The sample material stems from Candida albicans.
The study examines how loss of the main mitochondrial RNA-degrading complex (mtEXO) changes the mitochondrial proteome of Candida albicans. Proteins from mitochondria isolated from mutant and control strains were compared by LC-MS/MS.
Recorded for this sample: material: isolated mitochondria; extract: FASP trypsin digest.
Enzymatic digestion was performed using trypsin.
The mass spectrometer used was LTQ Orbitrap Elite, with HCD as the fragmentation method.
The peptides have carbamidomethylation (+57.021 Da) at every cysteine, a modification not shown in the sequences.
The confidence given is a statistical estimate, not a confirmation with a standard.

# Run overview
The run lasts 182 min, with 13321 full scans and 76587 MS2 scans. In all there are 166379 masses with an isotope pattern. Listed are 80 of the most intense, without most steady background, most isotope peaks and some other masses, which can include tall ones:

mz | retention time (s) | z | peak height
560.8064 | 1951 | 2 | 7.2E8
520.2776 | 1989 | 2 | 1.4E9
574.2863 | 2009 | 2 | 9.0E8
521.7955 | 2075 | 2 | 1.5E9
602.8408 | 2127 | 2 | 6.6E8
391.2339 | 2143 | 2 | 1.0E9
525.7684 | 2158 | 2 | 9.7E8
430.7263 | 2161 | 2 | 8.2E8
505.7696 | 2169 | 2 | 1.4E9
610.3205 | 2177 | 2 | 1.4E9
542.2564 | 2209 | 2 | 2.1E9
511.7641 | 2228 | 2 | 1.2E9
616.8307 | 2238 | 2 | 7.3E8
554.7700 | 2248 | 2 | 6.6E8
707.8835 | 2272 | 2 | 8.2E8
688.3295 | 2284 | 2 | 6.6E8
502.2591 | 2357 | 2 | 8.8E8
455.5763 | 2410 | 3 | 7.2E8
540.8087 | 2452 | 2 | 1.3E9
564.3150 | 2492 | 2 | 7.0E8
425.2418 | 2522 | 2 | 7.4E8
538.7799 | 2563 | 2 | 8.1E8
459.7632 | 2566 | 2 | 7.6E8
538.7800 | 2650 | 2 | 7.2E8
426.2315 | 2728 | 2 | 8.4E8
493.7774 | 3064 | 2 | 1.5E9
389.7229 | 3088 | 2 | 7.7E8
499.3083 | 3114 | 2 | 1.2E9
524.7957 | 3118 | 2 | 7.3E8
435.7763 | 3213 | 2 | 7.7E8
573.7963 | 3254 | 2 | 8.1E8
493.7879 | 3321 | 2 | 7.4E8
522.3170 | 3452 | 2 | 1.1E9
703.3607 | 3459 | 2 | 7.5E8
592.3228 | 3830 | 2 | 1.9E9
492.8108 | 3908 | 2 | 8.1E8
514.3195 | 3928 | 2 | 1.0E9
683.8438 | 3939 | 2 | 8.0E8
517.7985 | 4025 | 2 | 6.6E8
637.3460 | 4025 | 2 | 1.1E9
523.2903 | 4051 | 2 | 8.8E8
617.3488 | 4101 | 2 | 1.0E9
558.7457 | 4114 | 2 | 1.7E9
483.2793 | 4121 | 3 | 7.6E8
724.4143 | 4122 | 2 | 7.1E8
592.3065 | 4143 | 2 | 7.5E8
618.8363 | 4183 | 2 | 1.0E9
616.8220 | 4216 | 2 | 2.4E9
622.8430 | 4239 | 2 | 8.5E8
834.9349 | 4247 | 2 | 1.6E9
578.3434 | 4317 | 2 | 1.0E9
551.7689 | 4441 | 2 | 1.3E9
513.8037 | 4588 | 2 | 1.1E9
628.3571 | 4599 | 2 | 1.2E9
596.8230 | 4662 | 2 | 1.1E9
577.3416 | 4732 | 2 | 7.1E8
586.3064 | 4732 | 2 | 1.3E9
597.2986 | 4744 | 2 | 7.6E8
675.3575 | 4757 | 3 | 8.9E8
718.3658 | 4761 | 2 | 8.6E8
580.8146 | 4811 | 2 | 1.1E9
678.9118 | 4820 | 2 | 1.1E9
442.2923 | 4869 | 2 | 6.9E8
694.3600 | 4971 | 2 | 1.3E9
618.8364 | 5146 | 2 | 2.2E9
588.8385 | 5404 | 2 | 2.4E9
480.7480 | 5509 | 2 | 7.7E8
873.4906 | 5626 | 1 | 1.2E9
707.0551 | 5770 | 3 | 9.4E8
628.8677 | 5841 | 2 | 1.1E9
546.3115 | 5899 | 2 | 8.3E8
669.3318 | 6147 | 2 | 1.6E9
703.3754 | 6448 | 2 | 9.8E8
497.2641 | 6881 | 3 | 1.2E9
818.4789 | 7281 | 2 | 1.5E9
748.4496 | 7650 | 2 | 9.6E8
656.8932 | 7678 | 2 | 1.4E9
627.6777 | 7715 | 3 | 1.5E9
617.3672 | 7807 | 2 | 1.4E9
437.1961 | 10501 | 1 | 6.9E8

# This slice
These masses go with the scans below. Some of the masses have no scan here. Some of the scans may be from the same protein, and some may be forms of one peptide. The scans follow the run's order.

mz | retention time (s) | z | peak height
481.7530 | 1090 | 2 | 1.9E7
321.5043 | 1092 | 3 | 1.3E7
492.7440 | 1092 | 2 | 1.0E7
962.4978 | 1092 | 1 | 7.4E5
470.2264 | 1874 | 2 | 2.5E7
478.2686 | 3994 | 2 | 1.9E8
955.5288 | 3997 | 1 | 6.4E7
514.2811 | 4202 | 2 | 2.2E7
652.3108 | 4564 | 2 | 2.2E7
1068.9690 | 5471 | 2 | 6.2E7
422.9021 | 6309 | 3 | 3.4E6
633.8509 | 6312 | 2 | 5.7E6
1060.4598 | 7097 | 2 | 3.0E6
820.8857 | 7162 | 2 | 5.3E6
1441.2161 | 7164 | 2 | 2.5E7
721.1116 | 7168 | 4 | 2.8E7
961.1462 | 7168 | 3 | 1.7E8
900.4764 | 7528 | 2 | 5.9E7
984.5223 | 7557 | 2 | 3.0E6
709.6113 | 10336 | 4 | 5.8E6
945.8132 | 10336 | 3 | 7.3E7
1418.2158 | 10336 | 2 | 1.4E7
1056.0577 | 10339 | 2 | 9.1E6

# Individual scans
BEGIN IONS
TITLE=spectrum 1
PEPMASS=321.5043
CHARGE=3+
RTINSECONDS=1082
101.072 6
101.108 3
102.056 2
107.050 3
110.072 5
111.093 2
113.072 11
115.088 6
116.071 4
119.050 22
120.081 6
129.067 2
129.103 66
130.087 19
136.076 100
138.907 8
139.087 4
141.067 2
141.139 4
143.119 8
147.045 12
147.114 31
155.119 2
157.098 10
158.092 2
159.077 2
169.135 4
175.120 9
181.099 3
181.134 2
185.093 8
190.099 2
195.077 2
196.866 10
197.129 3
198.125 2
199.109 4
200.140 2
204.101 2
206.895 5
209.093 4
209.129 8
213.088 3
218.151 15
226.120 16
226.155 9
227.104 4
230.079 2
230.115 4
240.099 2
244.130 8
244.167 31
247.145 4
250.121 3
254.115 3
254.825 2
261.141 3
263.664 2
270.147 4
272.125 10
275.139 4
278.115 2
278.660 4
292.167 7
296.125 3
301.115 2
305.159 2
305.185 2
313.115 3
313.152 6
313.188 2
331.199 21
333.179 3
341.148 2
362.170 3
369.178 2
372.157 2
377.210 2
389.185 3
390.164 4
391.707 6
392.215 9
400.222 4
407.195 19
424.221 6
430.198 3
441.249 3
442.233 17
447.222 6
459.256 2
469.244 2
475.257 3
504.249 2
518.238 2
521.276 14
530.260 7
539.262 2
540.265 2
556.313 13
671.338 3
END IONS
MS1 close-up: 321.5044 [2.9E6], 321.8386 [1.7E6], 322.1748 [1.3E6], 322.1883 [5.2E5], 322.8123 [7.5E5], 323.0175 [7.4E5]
Putative IDs:
1) YKDPQSPK	near certain, 99%
Source protein: Lipid-binding protein (PIL1, A0A1D8PDD1)
Identified fragments: 101.07 -> Q immonium; 101.11 -> K immonium; 129.10 -> y1-H2O; 130.09 -> y1-NH3; 136.08 -> Y immonium; 147.11 -> y1; 157.10 -> y3-H2O^2; 185.09 -> int SP; 198.13 -> int PQ-CO; 204.10 -> b3^2; 213.09 -> int DP; 226.12 -> int PQ; 226.16 -> y2-H2O; 244.13 -> int KD; 244.17 -> y2; 270.15 -> y5-NH3^2; 275.14 -> b2-NH3; 278.66 -> y5^2; 292.17 -> b2; 313.15 -> int PQS; 313.19 -> y3-H2O; 331.20 -> y3; 341.15 -> int DPQ; 389.19 -> b3-H2O; 390.16 -> b3-NH3; 391.71 -> y7-NH3^2; 400.22 -> y7^2; 407.20 -> b3; 441.25 -> y4-H2O; 442.23 -> y4-NH3; 459.26 -> y4; 469.24 -> int KDPQ; 504.25 -> b4; 556.31 -> y5; 671.34 -> y6

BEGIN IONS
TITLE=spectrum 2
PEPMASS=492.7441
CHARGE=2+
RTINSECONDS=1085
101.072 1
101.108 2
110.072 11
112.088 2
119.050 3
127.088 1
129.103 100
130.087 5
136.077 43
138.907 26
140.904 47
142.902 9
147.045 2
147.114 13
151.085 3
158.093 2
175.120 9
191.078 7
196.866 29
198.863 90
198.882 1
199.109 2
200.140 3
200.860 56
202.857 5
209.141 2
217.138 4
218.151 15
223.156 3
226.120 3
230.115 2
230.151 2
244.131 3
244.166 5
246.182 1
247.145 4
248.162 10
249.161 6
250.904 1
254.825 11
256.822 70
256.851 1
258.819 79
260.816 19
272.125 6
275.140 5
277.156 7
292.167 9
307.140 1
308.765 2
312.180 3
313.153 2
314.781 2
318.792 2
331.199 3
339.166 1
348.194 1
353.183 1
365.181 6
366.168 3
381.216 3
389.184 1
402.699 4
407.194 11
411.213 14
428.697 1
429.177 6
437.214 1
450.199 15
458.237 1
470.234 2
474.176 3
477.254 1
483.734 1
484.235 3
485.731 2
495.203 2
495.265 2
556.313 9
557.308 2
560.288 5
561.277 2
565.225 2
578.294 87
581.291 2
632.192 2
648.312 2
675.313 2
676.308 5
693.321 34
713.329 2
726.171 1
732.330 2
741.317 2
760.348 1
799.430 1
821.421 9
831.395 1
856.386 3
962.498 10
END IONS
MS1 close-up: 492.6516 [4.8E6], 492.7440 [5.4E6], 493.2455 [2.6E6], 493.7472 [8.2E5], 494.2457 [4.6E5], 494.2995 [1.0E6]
Relative to scan 1, this peptide measures about 21.98 Da heavier. Shared peaks include scan 1's b2, y1, y2, y3 and y5. Shifted by that mass, divided by the ion's charge: scan 1's b3 to 429.18, y6 to 693.32, y7^2 to 411.21.
Putative IDs:
1) YKDPQSPK with a sodium ion in place of a proton (+21.982 Da); the site is not settled	likely, 75%
Source protein: Lipid-binding protein (PIL1, A0A1D8PDD1), if the peptide is right
Identified fragments: 101.07 -> Q immonium; 101.11 -> K immonium; 129.10 -> y1-H2O; 130.09 -> y1-NH3; 136.08 -> Y immonium; 147.11 -> y1; 244.17 -> y2; 275.14 -> b2-NH3; 292.17 -> b2; 331.20 -> y3; 402.70 -> y7-NH3^2; 411.21 -> y7^2; 429.18 -> b3; 483.73 -> p-H2O^2; 484.24 -> p-NH3^2; 556.31 -> y5; 675.31 -> y6-H2O; 693.32 -> y6; 713.33 -> a6; 741.32 -> b6; 821.42 -> y7

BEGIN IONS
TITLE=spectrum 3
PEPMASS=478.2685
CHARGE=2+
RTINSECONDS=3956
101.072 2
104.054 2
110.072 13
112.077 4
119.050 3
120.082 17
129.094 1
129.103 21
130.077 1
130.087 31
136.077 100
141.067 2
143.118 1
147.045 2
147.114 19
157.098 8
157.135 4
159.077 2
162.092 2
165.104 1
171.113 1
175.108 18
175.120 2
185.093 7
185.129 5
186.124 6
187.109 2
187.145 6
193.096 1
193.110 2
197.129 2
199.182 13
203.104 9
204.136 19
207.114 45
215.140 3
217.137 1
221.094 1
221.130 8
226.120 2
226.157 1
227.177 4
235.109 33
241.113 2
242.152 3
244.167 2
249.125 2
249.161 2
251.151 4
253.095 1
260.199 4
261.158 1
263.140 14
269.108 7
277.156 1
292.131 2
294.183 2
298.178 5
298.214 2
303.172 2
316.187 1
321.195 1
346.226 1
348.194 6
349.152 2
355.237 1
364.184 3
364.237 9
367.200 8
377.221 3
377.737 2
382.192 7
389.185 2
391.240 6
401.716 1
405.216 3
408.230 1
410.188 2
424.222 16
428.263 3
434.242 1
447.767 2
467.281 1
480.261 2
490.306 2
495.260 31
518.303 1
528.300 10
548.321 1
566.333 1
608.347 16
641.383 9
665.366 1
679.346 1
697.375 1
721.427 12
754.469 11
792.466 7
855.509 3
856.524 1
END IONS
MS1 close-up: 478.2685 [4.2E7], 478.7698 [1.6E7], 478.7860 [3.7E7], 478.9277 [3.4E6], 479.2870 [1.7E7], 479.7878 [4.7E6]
Putative IDs:
1) YALIAGYGK	near certain, 99%
Source protein: Lipid-binding protein (PIL1, A0A1D8PDD1)
Identified fragments: 129.10 -> y1-H2O; 130.09 -> y1-NH3; 136.08 -> Y immonium; 147.11 -> y1; 157.14 -> int AL-CO; 185.13 -> int AL; 186.12 -> y2-H2O; 187.11 -> y2-NH3; 199.18 -> int LI-CO; 204.14 -> y2; 207.11 -> a2; 221.09 -> int GY; 227.18 -> int LI; 235.11 -> b2; 242.15 -> int IAG; 292.13 -> int AGY; 298.21 -> int ALI; 348.19 -> b3; 349.15 -> int AGYG; 355.24 -> int LIAG; 367.20 -> y3; 405.22 -> int IAGY; 424.22 -> y4; 495.26 -> y5; 608.35 -> y6; 721.43 -> y7; 792.47 -> y8

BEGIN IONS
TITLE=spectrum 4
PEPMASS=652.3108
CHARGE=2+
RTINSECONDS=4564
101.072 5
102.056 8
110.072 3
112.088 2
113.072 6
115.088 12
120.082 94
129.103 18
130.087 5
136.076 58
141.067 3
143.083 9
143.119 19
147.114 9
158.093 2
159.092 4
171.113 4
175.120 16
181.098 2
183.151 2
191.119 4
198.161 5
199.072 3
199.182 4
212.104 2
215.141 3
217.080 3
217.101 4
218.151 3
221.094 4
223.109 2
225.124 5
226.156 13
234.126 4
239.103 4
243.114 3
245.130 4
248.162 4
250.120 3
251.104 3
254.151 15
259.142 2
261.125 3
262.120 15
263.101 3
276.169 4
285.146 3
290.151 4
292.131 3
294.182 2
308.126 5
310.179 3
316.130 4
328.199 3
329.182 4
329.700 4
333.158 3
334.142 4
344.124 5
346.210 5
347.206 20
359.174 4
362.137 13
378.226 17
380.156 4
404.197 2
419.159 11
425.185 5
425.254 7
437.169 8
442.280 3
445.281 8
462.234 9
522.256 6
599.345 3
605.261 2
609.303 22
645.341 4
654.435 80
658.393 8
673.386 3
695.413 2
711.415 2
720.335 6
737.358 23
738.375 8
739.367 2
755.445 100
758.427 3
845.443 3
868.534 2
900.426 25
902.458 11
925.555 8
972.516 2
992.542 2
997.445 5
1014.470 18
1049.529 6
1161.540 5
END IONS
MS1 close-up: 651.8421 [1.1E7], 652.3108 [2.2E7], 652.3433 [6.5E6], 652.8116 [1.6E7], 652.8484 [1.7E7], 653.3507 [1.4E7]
Putative IDs:
1) AAFNYQFDATR	near certain, 99%
Source protein: Lipid-binding protein (PIL1, A0A1D8PDD1)
Identified fragments: 101.07 -> Q immonium; 112.09 -> R-NH3 immonium; 115.09 -> a2; 120.08 -> F immonium; 136.08 -> Y immonium; 143.08 -> b2; 158.09 -> y1-NH3; 175.12 -> y1; 259.14 -> y2-NH3; 276.17 -> y2; 290.15 -> b3; 333.16 -> int AFN; 334.14 -> int FDA; 347.21 -> y3; 404.20 -> b4; 425.19 -> int FNY; 462.23 -> y4; 609.30 -> y5; 720.34 -> y6-NH3; 737.36 -> y6; 900.43 -> y7; 997.45 -> y8-NH3; 1014.47 -> y8; 1161.54 -> y9

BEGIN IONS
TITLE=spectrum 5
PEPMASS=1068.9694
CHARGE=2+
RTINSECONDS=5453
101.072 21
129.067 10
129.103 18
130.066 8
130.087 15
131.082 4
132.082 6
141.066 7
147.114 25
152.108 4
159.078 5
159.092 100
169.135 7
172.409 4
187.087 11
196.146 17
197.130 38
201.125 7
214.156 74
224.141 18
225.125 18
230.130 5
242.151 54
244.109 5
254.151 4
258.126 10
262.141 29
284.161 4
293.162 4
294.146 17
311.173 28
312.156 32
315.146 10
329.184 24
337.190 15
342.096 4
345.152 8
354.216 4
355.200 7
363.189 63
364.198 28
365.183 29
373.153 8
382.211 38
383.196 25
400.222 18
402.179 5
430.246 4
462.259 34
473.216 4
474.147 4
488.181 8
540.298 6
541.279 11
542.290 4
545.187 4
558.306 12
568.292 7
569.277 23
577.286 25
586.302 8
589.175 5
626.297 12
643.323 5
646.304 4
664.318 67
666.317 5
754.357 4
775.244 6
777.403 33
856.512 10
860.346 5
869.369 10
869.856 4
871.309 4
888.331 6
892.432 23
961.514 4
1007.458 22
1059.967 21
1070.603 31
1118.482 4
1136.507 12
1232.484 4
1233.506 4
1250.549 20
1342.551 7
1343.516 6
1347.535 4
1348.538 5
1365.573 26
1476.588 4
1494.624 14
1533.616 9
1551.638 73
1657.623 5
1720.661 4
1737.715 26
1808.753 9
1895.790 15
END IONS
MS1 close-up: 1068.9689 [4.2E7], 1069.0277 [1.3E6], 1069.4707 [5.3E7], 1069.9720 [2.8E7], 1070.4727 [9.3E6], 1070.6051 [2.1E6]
Putative IDs:
1) QLSAWGEDNEDDISDVTDK	near certain, 99%
Source protein: Lipid-binding protein (PIL1, A0A1D8PDD1)
Identified fragments: 101.07 -> a1; 129.10 -> y1-H2O; 130.09 -> y1-NH3; 131.08 -> int SA-CO; 141.07 -> int SA-H2O; 147.11 -> y1; 159.08 -> int SA; 159.09 -> W immonium; 201.13 -> int LS; 214.16 -> a2; 224.14 -> b2-H2O; 225.13 -> b2-NH3; 230.13 -> int AW-CO; 242.15 -> b2; 244.11 -> int WG; 258.13 -> int AW; 262.14 -> y2; 311.17 -> b3-H2O; 312.16 -> b3-NH3; 315.15 -> int AWG; 329.18 -> b3; 363.19 -> y3; 373.15 -> int WGE; 382.21 -> b4-H2O; 383.20 -> b4-NH3; 400.22 -> b4; 402.18 -> int SAWG; 462.26 -> y4; 474.15 -> int DNED; 488.18 -> int WGED; 558.31 -> a5; 568.29 -> b5-H2O; 569.28 -> b5-NH3; 577.29 -> y5; 586.30 -> b5; 626.30 -> b6-NH3; 643.32 -> b6; 646.30 -> y6-H2O; 664.32 -> y6; 754.36 -> b7-H2O; 777.40 -> y7; 869.37 -> y15^2; 892.43 -> y8; 1007.46 -> y9; 1059.97 -> p-H2O^2; 1118.48 -> y10-H2O; 1136.51 -> y10; 1250.55 -> y11; 1343.52 -> b12-NH3; 1348.54 -> y12-NH3; 1365.57 -> y12; 1494.62 -> y13; 1533.62 -> y14-H2O; 1551.64 -> y14; 1737.72 -> y15; 1808.75 -> y16; 1895.79 -> y17

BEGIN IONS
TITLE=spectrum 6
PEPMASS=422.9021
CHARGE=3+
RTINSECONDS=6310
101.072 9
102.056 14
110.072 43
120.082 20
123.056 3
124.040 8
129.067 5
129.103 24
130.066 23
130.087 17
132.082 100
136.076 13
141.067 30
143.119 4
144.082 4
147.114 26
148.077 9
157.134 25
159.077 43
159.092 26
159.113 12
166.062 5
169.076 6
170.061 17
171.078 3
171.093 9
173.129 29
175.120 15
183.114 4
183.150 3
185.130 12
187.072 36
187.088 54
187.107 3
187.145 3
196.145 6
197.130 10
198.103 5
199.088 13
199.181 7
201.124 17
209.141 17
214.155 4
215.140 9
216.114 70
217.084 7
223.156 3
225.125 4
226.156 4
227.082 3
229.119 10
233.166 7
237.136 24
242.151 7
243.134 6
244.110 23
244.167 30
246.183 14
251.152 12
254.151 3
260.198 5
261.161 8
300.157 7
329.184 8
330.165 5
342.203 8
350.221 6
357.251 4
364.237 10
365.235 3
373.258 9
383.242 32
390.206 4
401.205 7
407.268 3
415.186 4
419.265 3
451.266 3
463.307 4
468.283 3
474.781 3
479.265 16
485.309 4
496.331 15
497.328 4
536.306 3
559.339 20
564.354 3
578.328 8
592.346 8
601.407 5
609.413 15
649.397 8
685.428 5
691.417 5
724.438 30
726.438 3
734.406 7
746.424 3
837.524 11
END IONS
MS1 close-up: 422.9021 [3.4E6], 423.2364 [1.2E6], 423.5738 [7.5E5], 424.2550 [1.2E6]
Putative IDs:
1) GWGELDLIHVK	near certain, 98%
Source protein: Ribonuclease H (RNH1, Q5ABY8)
Identified fragments: 102.06 -> E immonium; 110.07 -> H immonium; 129.10 -> y1-H2O; 130.09 -> y1-NH3; 147.11 -> y1; 159.09 -> W immonium; 216.11 -> a2; 244.11 -> b2; 246.18 -> y2; 300.16 -> int GEL; 342.20 -> int LDL; 350.22 -> int IHV; 364.24 -> int LIH; 383.24 -> y3; 415.19 -> int GELD; 419.27 -> y7^2; 463.31 -> int LIHV; 474.78 -> y8-H2O^2; 479.27 -> int DLIH; 496.33 -> y4; 609.41 -> y5; 724.44 -> y6; 837.52 -> y7

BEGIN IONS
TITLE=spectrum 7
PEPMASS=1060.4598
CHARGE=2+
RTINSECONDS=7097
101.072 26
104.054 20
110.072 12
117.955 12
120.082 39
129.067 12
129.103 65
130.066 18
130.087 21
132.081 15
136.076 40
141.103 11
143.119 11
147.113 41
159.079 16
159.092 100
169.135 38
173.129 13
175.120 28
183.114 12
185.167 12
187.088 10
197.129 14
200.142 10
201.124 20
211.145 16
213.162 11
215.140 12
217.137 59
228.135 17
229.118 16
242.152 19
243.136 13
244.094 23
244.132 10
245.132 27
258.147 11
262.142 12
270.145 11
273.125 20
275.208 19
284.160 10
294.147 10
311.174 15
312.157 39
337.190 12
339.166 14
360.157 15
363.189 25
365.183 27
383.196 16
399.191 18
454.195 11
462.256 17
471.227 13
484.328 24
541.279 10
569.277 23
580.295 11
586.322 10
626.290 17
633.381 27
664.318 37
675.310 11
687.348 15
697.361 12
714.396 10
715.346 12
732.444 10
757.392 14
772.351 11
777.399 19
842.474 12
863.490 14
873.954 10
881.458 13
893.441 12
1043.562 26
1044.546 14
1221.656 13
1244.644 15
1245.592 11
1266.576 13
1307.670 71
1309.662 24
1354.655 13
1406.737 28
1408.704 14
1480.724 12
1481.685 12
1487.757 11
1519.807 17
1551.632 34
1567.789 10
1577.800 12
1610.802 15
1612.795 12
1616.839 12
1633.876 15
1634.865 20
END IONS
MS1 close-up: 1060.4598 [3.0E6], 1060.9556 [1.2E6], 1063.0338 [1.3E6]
Compared with scan 5, the neutral mass is about 17.02 Da lighter. The peaks in common include scan 5's y1, y2, y3, y4, y6, y7 and y14. Shifted by that mass: that scan's b3 to 312.16, b4 to 383.20, b5 to 569.28, b6 to 626.29.
Putative IDs:
1) [Gln->pyro-Glu]-QLSAWGEDNEDDISDVTDK	near certain, 99%
Source protein: Lipid-binding protein (PIL1, A0A1D8PDD1)
Identified fragments: 101.07 -> Q immonium; 129.10 -> y1-H2O; 130.09 -> y1-NH3; 147.11 -> y1; 159.09 -> W immonium; 197.13 -> a2; 244.13 -> y2-H2O; 262.14 -> y2; 284.16 -> a3; 294.15 -> b3-H2O; 312.16 -> b3; 363.19 -> y3; 365.18 -> b4-H2O; 383.20 -> b4; 462.26 -> y4; 541.28 -> a5; 569.28 -> b5; 626.29 -> b6; 664.32 -> y6; 777.40 -> y7; 1551.63 -> y14

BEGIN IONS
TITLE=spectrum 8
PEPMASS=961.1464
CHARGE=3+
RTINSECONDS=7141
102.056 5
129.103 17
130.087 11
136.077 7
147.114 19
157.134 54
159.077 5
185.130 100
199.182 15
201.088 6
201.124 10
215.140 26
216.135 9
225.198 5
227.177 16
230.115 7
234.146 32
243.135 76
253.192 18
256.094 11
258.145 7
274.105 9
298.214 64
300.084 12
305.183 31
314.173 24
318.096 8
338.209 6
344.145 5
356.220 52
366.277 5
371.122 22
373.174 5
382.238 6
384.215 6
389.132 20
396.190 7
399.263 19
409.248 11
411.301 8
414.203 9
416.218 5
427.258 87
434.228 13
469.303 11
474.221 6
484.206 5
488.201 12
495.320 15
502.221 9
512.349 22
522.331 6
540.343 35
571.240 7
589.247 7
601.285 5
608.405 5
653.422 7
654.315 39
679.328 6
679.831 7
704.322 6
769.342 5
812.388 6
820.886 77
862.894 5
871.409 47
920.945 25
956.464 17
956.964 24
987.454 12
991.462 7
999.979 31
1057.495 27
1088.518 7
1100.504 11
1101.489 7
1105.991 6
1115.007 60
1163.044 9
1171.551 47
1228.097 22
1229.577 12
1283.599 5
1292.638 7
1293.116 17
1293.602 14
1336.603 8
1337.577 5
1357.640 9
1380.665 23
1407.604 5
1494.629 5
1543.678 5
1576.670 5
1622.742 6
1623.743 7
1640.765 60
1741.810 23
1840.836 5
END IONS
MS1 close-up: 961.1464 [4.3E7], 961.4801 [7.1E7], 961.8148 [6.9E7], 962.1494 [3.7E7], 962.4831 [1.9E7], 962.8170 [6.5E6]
Putative IDs:
1) ALLELLDDSAVTPGETRPAYDGYEASK	near certain, 99%
Source protein: Lipid-binding protein (PIL1, A0A1D8PDD1)
Identified fragments: 102.06 -> E immonium; 129.10 -> y1-H2O; 130.09 -> y1-NH3; 136.08 -> Y immonium; 147.11 -> y1; 157.13 -> a2; 159.08 -> int SA; 185.13 -> b2; 199.18 -> int LL-CO; 201.09 -> int EA; 201.12 -> int VT; 215.14 -> int LE-CO; 216.14 -> y2-H2O; 227.18 -> int LL; 234.15 -> y2; 243.14 -> int LE; 256.09 -> int DSA-H2O; 258.15 -> int SAV; 274.11 -> int DSA; 298.21 -> b3; 300.08 -> int DDS-H2O; 305.18 -> y3; 318.10 -> int DDS; 338.21 -> int LLE-H2O; 344.15 -> int LDD; 356.22 -> int LLE; 373.17 -> int DSAV; 389.13 -> int DDSA; 399.26 -> a4; 409.25 -> b4-H2O; 416.22 -> y4-H2O; 427.26 -> b4; 434.23 -> y4; 469.30 -> int LLEL; 502.22 -> y9^2; 512.35 -> a5; 522.33 -> b5-H2O; 540.34 -> b5; 653.42 -> b6; 654.32 -> y6; 679.33 -> y12^2; 679.83 -> y12^2 iso1; 769.34 -> y7; 820.89 -> y15^2; 862.89 -> y16-NH3^2; 871.41 -> y16^2; 920.95 -> y17^2; 956.46 -> y18^2; 956.96 -> y18^2 iso1; 991.46 -> y19-NH3^2; 999.98 -> y19^2; 1057.50 -> y20^2; 1100.50 -> y10; 1115.01 -> y21^2; 1163.04 -> y22-NH3^2; 1171.55 -> y22^2; 1228.10 -> y23^2; 1283.60 -> y24-H2O^2; 1357.64 -> y12; 1622.74 -> y15-H2O; 1623.74 -> y15-NH3; 1640.77 -> y15; 1741.81 -> y16

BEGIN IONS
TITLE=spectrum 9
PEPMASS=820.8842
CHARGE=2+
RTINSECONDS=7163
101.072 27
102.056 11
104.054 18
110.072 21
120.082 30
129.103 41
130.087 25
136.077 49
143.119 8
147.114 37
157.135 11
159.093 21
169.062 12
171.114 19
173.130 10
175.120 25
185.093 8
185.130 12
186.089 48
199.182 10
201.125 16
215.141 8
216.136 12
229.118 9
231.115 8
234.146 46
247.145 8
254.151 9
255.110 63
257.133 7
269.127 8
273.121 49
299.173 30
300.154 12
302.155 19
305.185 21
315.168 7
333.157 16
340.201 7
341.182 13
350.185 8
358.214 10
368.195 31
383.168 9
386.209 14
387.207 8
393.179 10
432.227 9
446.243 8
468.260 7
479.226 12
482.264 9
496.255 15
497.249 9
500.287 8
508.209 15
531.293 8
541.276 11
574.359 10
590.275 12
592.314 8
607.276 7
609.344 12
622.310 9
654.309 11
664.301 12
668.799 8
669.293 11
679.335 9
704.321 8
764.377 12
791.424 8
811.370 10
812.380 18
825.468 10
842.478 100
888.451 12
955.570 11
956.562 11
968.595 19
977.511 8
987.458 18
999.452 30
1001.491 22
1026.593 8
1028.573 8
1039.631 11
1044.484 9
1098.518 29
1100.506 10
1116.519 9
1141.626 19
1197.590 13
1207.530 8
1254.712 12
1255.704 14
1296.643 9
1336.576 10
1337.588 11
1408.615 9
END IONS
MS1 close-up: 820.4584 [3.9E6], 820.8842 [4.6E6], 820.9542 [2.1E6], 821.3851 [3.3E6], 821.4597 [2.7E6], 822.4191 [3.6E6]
Against scan 8, this peptide measures about 1240.66 Da lighter. The peaks in common include scan 8's y1, y2, y3, y6, y10 and y12^2.
Putative IDs:
1) PGETRPAYDGYEASK	near certain, 99%
Source protein: Lipid-binding protein (PIL1, A0A1D8PDD1)
Identified fragments: 102.06 -> E immonium; 129.10 -> y1-H2O; 130.09 -> y1-NH3; 136.08 -> Y immonium; 147.11 -> y1; 216.14 -> y2-H2O; 234.15 -> y2; 305.19 -> y3; 541.28 -> b5; 654.31 -> y6; 668.80 -> b12^2; 679.34 -> y12^2; 704.32 -> b13^2; 812.38 -> p-NH3^2; 987.46 -> b9; 1044.48 -> b10; 1100.51 -> y10; 1207.53 -> b11; 1336.58 -> b12; 1337.59 -> b12 iso1

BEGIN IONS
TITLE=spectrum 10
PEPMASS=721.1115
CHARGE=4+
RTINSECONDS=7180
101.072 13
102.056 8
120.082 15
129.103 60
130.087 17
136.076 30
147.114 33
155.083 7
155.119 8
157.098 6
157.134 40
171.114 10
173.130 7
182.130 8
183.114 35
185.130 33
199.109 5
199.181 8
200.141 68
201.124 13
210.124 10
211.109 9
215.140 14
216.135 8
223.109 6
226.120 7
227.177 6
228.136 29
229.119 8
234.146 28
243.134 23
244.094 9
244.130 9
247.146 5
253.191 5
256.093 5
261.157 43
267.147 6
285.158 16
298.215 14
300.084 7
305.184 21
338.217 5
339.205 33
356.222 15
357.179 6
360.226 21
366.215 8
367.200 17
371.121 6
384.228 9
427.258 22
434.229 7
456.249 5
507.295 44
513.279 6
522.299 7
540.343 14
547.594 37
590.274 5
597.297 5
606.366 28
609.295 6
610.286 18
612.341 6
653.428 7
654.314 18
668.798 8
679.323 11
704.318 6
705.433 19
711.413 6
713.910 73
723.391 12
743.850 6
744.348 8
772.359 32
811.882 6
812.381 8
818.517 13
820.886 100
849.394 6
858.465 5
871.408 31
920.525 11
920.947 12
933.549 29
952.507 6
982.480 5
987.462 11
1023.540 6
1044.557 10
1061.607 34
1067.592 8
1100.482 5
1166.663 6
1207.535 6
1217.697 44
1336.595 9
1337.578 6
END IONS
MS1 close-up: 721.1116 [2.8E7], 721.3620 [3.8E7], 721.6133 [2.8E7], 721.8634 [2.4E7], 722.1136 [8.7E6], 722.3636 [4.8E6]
The same neutral mass as scan 8, in a different charge state. Shared peaks include scan 8's y2, y3, y4, y6, y12^2, y15^2, y16^2 and y17^2.
Putative IDs:
1) ALLELLDDSAVTPGETRPAYDGYEASK	near certain, 99%
Source protein: Lipid-binding protein (PIL1, A0A1D8PDD1)
Identified fragments: 102.06 -> E immonium; 129.10 -> y1-H2O; 130.09 -> y1-NH3; 136.08 -> Y immonium; 147.11 -> y1; 157.13 -> a2; 185.13 -> b2; 216.14 -> y2-H2O; 234.15 -> y2; 298.22 -> b3; 305.18 -> y3; 356.22 -> int LLE; 427.26 -> b4; 434.23 -> y4; 540.34 -> b5; 547.59 -> y15^3; 597.30 -> y5; 653.43 -> b6; 654.31 -> y6; 679.32 -> y12^2; 743.85 -> y13^2; 744.35 -> y13^2 iso1; 772.36 -> y14^2; 811.88 -> y15-H2O^2; 812.38 -> y15-NH3^2; 820.89 -> y15^2; 871.41 -> y16^2; 920.95 -> y17^2; 952.51 -> b9-H2O; 1023.54 -> b10-H2O

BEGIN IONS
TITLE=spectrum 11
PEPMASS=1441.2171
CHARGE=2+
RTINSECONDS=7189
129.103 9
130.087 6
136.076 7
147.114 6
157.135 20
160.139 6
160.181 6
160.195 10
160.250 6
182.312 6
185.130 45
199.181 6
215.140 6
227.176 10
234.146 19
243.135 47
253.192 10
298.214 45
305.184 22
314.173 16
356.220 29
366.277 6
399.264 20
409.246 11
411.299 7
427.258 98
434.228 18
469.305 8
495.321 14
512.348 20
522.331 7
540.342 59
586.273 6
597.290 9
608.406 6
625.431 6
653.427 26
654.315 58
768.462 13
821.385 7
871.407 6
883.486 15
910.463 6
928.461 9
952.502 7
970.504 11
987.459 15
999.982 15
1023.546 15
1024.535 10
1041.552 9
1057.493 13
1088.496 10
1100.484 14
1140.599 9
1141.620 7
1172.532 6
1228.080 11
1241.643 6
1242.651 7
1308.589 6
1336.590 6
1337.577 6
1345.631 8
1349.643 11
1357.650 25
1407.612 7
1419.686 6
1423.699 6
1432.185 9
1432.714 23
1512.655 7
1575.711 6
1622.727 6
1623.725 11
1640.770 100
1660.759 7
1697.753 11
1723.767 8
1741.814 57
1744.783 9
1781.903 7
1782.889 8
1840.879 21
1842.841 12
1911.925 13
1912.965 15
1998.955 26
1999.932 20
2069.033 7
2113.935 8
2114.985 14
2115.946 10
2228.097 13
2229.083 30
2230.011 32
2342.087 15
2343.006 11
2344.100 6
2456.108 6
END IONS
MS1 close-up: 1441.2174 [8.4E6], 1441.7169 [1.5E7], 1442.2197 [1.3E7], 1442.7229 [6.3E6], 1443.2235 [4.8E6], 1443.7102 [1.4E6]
Same neutral mass as scan 8, at another charge. The peaks in common include scan 8's y10, y12, y15, y16, y16^2, y19^2, y20^2 and y23^2.
Putative IDs:
1) ALLELLDDSAVTPGETRPAYDGYEASK	near certain, 99%
Source protein: Lipid-binding protein (PIL1, A0A1D8PDD1)
Identified fragments: 129.10 -> y1-H2O; 130.09 -> y1-NH3; 136.08 -> Y immonium; 147.11 -> y1; 157.14 -> a2; 185.13 -> b2; 199.18 -> int LL-CO; 215.14 -> int LE-CO; 227.18 -> int LL; 234.15 -> y2; 243.14 -> int LE; 298.21 -> b3; 305.18 -> y3; 356.22 -> int LLE; 399.26 -> a4; 409.25 -> b4-H2O; 427.26 -> b4; 434.23 -> y4; 469.31 -> int LLEL; 512.35 -> a5; 522.33 -> b5-H2O; 540.34 -> b5; 597.29 -> y5; 625.43 -> a6; 653.43 -> b6; 654.32 -> y6; 768.46 -> b7; 871.41 -> y16^2; 883.49 -> b8; 952.50 -> b9-H2O; 970.50 -> b9; 999.98 -> y19^2; 1023.55 -> b10-H2O; 1041.55 -> b10; 1057.49 -> y20^2; 1100.48 -> y10; 1228.08 -> y23^2; 1357.65 -> y12; 1432.71 -> p-NH3^2; 1623.73 -> y15-NH3; 1640.77 -> y15; 1741.81 -> y16; 1840.88 -> y17; 1911.93 -> y18; 1998.96 -> y19; 2228.10 -> b21; 2229.08 -> b21 iso1; 2342.09 -> y22

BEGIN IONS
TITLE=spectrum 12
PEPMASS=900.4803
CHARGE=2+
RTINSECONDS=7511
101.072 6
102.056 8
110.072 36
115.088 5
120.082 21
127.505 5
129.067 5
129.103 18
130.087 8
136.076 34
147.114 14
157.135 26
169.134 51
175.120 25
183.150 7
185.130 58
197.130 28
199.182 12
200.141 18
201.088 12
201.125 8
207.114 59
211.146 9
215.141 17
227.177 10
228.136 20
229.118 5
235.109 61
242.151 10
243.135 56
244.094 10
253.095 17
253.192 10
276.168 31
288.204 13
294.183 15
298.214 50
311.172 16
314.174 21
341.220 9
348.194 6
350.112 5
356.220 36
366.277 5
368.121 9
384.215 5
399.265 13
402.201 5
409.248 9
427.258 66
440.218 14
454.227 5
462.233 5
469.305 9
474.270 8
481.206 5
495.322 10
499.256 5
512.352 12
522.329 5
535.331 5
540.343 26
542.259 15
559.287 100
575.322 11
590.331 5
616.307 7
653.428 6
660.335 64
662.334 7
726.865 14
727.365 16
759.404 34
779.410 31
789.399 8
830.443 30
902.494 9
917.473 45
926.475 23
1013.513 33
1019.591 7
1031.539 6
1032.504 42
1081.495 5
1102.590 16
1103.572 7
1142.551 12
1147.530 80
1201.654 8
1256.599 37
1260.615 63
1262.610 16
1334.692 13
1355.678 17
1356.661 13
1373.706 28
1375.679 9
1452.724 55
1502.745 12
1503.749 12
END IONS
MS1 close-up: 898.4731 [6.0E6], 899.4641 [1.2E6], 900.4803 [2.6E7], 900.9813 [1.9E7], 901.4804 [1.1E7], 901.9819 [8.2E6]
Compared with scan 10, this peptide measures about 1081.47 Da lighter. The peaks in common include that scan's b2, b3, b4, b5 and b6.
Putative IDs:
1) ALLELLDDSAVTPGETR	near certain, 99%
Source protein: Lipid-binding protein (PIL1, A0A1D8PDD1)
Identified fragments: 102.06 -> E immonium; 157.14 -> a2; 175.12 -> y1; 185.13 -> b2; 199.18 -> int LL-CO; 201.13 -> int VT; 215.14 -> int LE-CO; 227.18 -> int LL; 229.12 -> int LD; 243.14 -> int LE; 276.17 -> y2; 298.21 -> b3; 356.22 -> int LLE; 399.27 -> a4; 409.25 -> b4-H2O; 427.26 -> b4; 462.23 -> y4; 469.31 -> int LLEL; 512.35 -> a5; 522.33 -> b5-H2O; 540.34 -> b5; 542.26 -> y5-NH3; 559.29 -> y5; 653.43 -> b6; 660.34 -> y6; 759.40 -> y7; 830.44 -> y8; 917.47 -> y9; 1032.50 -> y10; 1147.53 -> y11; 1260.62 -> y12; 1355.68 -> y13-H2O; 1356.66 -> y13-NH3; 1373.71 -> y13; 1502.75 -> y14; 1503.75 -> y14 iso1

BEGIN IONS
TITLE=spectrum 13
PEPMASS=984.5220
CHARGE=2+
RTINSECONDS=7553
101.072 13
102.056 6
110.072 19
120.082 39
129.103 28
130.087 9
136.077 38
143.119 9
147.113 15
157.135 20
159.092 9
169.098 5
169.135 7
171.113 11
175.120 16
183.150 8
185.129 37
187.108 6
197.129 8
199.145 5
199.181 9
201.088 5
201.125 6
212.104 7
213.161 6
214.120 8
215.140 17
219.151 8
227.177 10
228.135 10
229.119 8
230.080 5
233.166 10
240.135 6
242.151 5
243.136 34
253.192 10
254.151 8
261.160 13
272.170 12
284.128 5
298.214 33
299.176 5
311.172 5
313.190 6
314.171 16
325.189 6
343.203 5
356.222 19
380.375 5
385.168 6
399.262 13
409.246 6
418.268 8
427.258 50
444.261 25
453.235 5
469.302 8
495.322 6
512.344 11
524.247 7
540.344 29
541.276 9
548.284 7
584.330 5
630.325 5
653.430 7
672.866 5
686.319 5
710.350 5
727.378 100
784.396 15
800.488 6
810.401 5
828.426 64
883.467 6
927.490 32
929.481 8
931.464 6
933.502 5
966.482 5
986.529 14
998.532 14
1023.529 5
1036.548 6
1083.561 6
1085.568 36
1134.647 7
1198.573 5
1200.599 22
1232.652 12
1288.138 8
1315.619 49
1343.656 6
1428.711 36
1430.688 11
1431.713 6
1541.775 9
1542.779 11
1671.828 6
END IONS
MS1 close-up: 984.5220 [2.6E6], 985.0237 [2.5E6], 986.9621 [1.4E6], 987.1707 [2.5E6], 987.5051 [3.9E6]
Compared with scan 12, this peptide measures about 168.08 Da heavier. Recurring here: scan 12's b2, b3, b4, b5 and b6. Shifted by that mass: scan 12's y2 to 444.26 (y4 here), y4 to 630.33 (y6 here), y5 to 727.38 (y7 here), y6 to 828.43 (y8 here), y7 to 927.49 (y9 here).
Putative IDs:
1) ALLELLDDSAVTPGETRPA	near certain, 99%
Source protein: Lipid-binding protein (PIL1, A0A1D8PDD1)
Identified fragments: 102.06 -> E immonium; 143.12 -> int AV-CO; 157.14 -> a2; 169.10 -> y2-H2O; 171.11 -> int AV; 185.13 -> b2; 187.11 -> y2; 199.18 -> int LL-CO; 201.13 -> int VT; 215.14 -> int LE-CO; 227.18 -> int LL; 229.12 -> int LD; 243.14 -> int LE; 284.13 -> int PGE; 298.21 -> b3; 356.22 -> int LLE; 399.26 -> a4; 409.25 -> b4-H2O; 427.26 -> b4; 444.26 -> y4; 469.30 -> int LLEL; 512.34 -> a5; 540.34 -> b5; 541.28 -> int PGETR; 630.33 -> y6; 653.43 -> b6; 710.35 -> y7-NH3; 727.38 -> y7; 810.40 -> y8-H2O; 828.43 -> y8; 883.47 -> b8; 927.49 -> y9; 998.53 -> y10; 1023.53 -> b10-H2O; 1085.57 -> y11; 1200.60 -> y12; 1315.62 -> y13; 1428.71 -> y14; 1541.78 -> y15; 1542.78 -> y15 iso1

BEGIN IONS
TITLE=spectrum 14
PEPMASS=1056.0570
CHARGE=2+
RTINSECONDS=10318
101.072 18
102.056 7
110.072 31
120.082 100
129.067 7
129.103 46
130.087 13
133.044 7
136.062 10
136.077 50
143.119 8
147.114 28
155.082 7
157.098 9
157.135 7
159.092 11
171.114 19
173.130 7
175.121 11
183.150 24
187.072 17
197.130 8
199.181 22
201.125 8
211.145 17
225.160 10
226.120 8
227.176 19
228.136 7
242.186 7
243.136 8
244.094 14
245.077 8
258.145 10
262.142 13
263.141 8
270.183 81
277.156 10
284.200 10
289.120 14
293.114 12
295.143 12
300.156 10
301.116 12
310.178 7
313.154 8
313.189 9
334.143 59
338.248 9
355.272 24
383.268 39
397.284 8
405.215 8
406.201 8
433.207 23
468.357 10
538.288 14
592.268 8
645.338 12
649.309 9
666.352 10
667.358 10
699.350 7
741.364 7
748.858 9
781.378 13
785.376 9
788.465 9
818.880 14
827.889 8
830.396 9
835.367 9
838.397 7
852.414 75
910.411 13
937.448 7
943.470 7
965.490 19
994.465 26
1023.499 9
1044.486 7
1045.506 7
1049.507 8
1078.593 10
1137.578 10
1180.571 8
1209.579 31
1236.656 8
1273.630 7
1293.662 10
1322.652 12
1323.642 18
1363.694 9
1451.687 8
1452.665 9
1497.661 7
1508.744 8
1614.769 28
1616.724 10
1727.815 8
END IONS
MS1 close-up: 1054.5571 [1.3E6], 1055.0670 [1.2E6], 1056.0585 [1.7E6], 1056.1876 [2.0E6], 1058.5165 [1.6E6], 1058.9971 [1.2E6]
Putative IDs:
1) LGVLIYEIGELEDQYIDK via the M+1 peak	near certain, 99%
Source protein: Lipid-binding protein (PIL1, A0A1D8PDD1)
Identified fragments: 101.07 -> Q immonium; 102.06 -> E immonium; 129.10 -> y1-H2O; 130.09 -> y1-NH3; 136.08 -> Y immonium; 143.12 -> a2; 147.11 -> y1; 171.11 -> b2; 242.19 -> a3; 262.14 -> y2; 270.18 -> b3; 300.16 -> int EIG; 355.27 -> a4; 383.27 -> b4; 405.22 -> int QYI; 406.20 -> int IYE; 538.29 -> y4; 666.35 -> y5; 667.36 -> y5 iso1; 781.38 -> y6; 788.47 -> b7; 910.41 -> y7; 1023.50 -> y8; 1209.58 -> y10; 1322.65 -> y11; 1451.69 -> y12; 1614.77 -> y13

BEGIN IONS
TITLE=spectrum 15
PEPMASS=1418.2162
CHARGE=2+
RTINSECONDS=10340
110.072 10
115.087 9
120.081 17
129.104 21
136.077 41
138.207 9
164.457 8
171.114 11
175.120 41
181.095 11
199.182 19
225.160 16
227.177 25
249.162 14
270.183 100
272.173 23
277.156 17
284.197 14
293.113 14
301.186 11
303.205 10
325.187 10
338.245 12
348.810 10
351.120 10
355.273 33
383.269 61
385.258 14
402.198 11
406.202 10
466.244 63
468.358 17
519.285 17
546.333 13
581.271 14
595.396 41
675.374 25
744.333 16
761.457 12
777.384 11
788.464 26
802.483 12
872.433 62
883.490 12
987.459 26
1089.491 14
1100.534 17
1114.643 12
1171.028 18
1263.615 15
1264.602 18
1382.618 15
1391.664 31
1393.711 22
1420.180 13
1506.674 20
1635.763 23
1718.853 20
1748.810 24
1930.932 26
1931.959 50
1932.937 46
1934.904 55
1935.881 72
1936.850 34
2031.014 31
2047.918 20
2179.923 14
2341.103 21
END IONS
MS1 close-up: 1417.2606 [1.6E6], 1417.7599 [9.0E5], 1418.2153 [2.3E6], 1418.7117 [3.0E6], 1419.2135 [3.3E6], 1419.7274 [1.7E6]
Putative IDs:
1) LGVLIYEIGELEDQYIDKYDQYR	near certain, 98%
Source protein: Lipid-binding protein (PIL1, A0A1D8PDD1)
Identified fragments: 136.08 -> Y immonium; 171.11 -> b2; 175.12 -> y1; 270.18 -> b3; 355.27 -> a4; 383.27 -> b4; 406.20 -> int IYE; 466.24 -> y3; 519.29 -> int LIYE; 581.27 -> y4; 744.33 -> y5; 788.46 -> b7; 872.43 -> y6; 987.46 -> y7; 1100.53 -> y8; 1263.62 -> y9; 1391.66 -> y10; 1506.67 -> y11; 1635.76 -> y12; 1718.85 -> b15-NH3; 1748.81 -> y13; 1934.90 -> y15

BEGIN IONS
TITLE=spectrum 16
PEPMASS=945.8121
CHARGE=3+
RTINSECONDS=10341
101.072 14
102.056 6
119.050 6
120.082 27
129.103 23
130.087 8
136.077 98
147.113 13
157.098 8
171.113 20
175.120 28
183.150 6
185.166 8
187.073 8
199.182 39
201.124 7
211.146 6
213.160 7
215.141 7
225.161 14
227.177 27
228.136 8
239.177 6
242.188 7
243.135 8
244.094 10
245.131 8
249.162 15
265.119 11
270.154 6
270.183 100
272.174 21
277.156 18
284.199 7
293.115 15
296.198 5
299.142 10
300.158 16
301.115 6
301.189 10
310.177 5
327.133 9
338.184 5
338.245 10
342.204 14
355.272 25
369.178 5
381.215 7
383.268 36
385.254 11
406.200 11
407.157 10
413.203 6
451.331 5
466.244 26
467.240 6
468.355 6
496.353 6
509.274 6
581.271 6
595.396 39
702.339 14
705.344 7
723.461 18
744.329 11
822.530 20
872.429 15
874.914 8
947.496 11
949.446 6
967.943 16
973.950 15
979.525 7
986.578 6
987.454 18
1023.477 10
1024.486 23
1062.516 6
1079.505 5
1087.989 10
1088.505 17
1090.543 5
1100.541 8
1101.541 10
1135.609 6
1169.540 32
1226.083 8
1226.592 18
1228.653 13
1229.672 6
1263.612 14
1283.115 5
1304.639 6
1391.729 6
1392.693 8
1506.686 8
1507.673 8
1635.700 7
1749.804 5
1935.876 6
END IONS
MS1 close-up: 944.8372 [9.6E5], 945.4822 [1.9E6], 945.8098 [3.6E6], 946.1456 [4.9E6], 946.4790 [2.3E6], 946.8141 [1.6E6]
Same neutral mass as scan 15, in a different charge state and at about the same time. Recurring here: scan 15's y3, y4, y5, y6, y7, y8, y9 and y11.
Putative IDs:
1) LGVLIYEIGELEDQYIDKYDQYR	near certain, 99%
Source protein: Lipid-binding protein (PIL1, A0A1D8PDD1)
Identified fragments: 101.07 -> Q immonium; 102.06 -> E immonium; 136.08 -> Y immonium; 171.11 -> b2; 175.12 -> y1; 242.19 -> a3; 270.18 -> b3; 300.16 -> int EIG; 338.18 -> y2; 355.27 -> a4; 383.27 -> b4; 406.20 -> int IYE; 407.16 -> int DQY; 466.24 -> y3; 468.36 -> a5; 496.35 -> b5; 581.27 -> y4; 744.33 -> y5; 872.43 -> y6; 874.91 -> y13^2; 967.94 -> y15^2; 987.45 -> y7; 1024.49 -> y16^2; 1100.54 -> y8; 1101.54 -> y8 iso1; 1263.61 -> y9; 1506.69 -> y11
Another precursor seems to contribute: LLDASVVGQEHYDVATGVQQTLQAYK (3+, m/z 945.16): 147.11 -> y1; 227.18 -> b2; 310.18 -> y2; 342.20 -> b3; 381.22 -> y3; 509.27 -> y4; 979.53 -> y8; 1135.61 -> y10

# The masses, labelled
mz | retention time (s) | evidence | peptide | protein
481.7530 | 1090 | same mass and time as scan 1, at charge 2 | YKDPQSPK | PIL1
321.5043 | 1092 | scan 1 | YKDPQSPK | PIL1
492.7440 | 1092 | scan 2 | YKDPQSPK and a sodium ion in place of a proton (+21.982 Da), position not fixed by the fragments (uncertain) | PIL1, if the peptide is right
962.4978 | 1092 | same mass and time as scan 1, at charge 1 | YKDPQSPK | PIL1
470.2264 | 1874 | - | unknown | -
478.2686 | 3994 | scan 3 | YALIAGYGK | PIL1
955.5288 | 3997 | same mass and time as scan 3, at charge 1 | YALIAGYGK | PIL1
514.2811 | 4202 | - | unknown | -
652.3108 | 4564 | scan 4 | AAFNYQFDATR | PIL1
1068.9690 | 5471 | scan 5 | QLSAWGEDNEDDISDVTDK | PIL1
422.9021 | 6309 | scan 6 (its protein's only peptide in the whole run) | GWGELDLIHVK | RNH1 (rests on one peptide)
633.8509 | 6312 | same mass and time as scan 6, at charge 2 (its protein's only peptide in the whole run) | GWGELDLIHVK | RNH1 (rests on one peptide)
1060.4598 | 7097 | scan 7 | [Gln->pyro-Glu]-QLSAWGEDNEDDISDVTDK | PIL1
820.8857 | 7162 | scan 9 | PGETRPAYDGYEASK | PIL1
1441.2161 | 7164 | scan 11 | ALLELLDDSAVTPGETRPAYDGYEASK | PIL1
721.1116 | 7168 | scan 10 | ALLELLDDSAVTPGETRPAYDGYEASK | PIL1
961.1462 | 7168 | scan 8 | ALLELLDDSAVTPGETRPAYDGYEASK | PIL1
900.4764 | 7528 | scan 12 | ALLELLDDSAVTPGETR | PIL1
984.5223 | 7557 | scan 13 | ALLELLDDSAVTPGETRPA | PIL1
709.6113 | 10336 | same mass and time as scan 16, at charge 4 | LGVLIYEIGELEDQYIDKYDQYR | PIL1
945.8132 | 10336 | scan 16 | LGVLIYEIGELEDQYIDKYDQYR | PIL1
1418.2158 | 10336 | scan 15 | LGVLIYEIGELEDQYIDKYDQYR | PIL1
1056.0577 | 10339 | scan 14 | LGVLIYEIGELEDQYIDK via the M+1 peak | PIL1

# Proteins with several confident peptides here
- Scans 1, 3, 4, 5, 7, 8, 9, 10, 11, 12, 13, 14, 15 and 16: 10 peptides of Lipid-binding protein (PIL1, A0A1D8PDD1). These scans cover residues 85-126, 158-165, 197-207 and 213-248 of its 308 residues. Scan 2 may belong here too.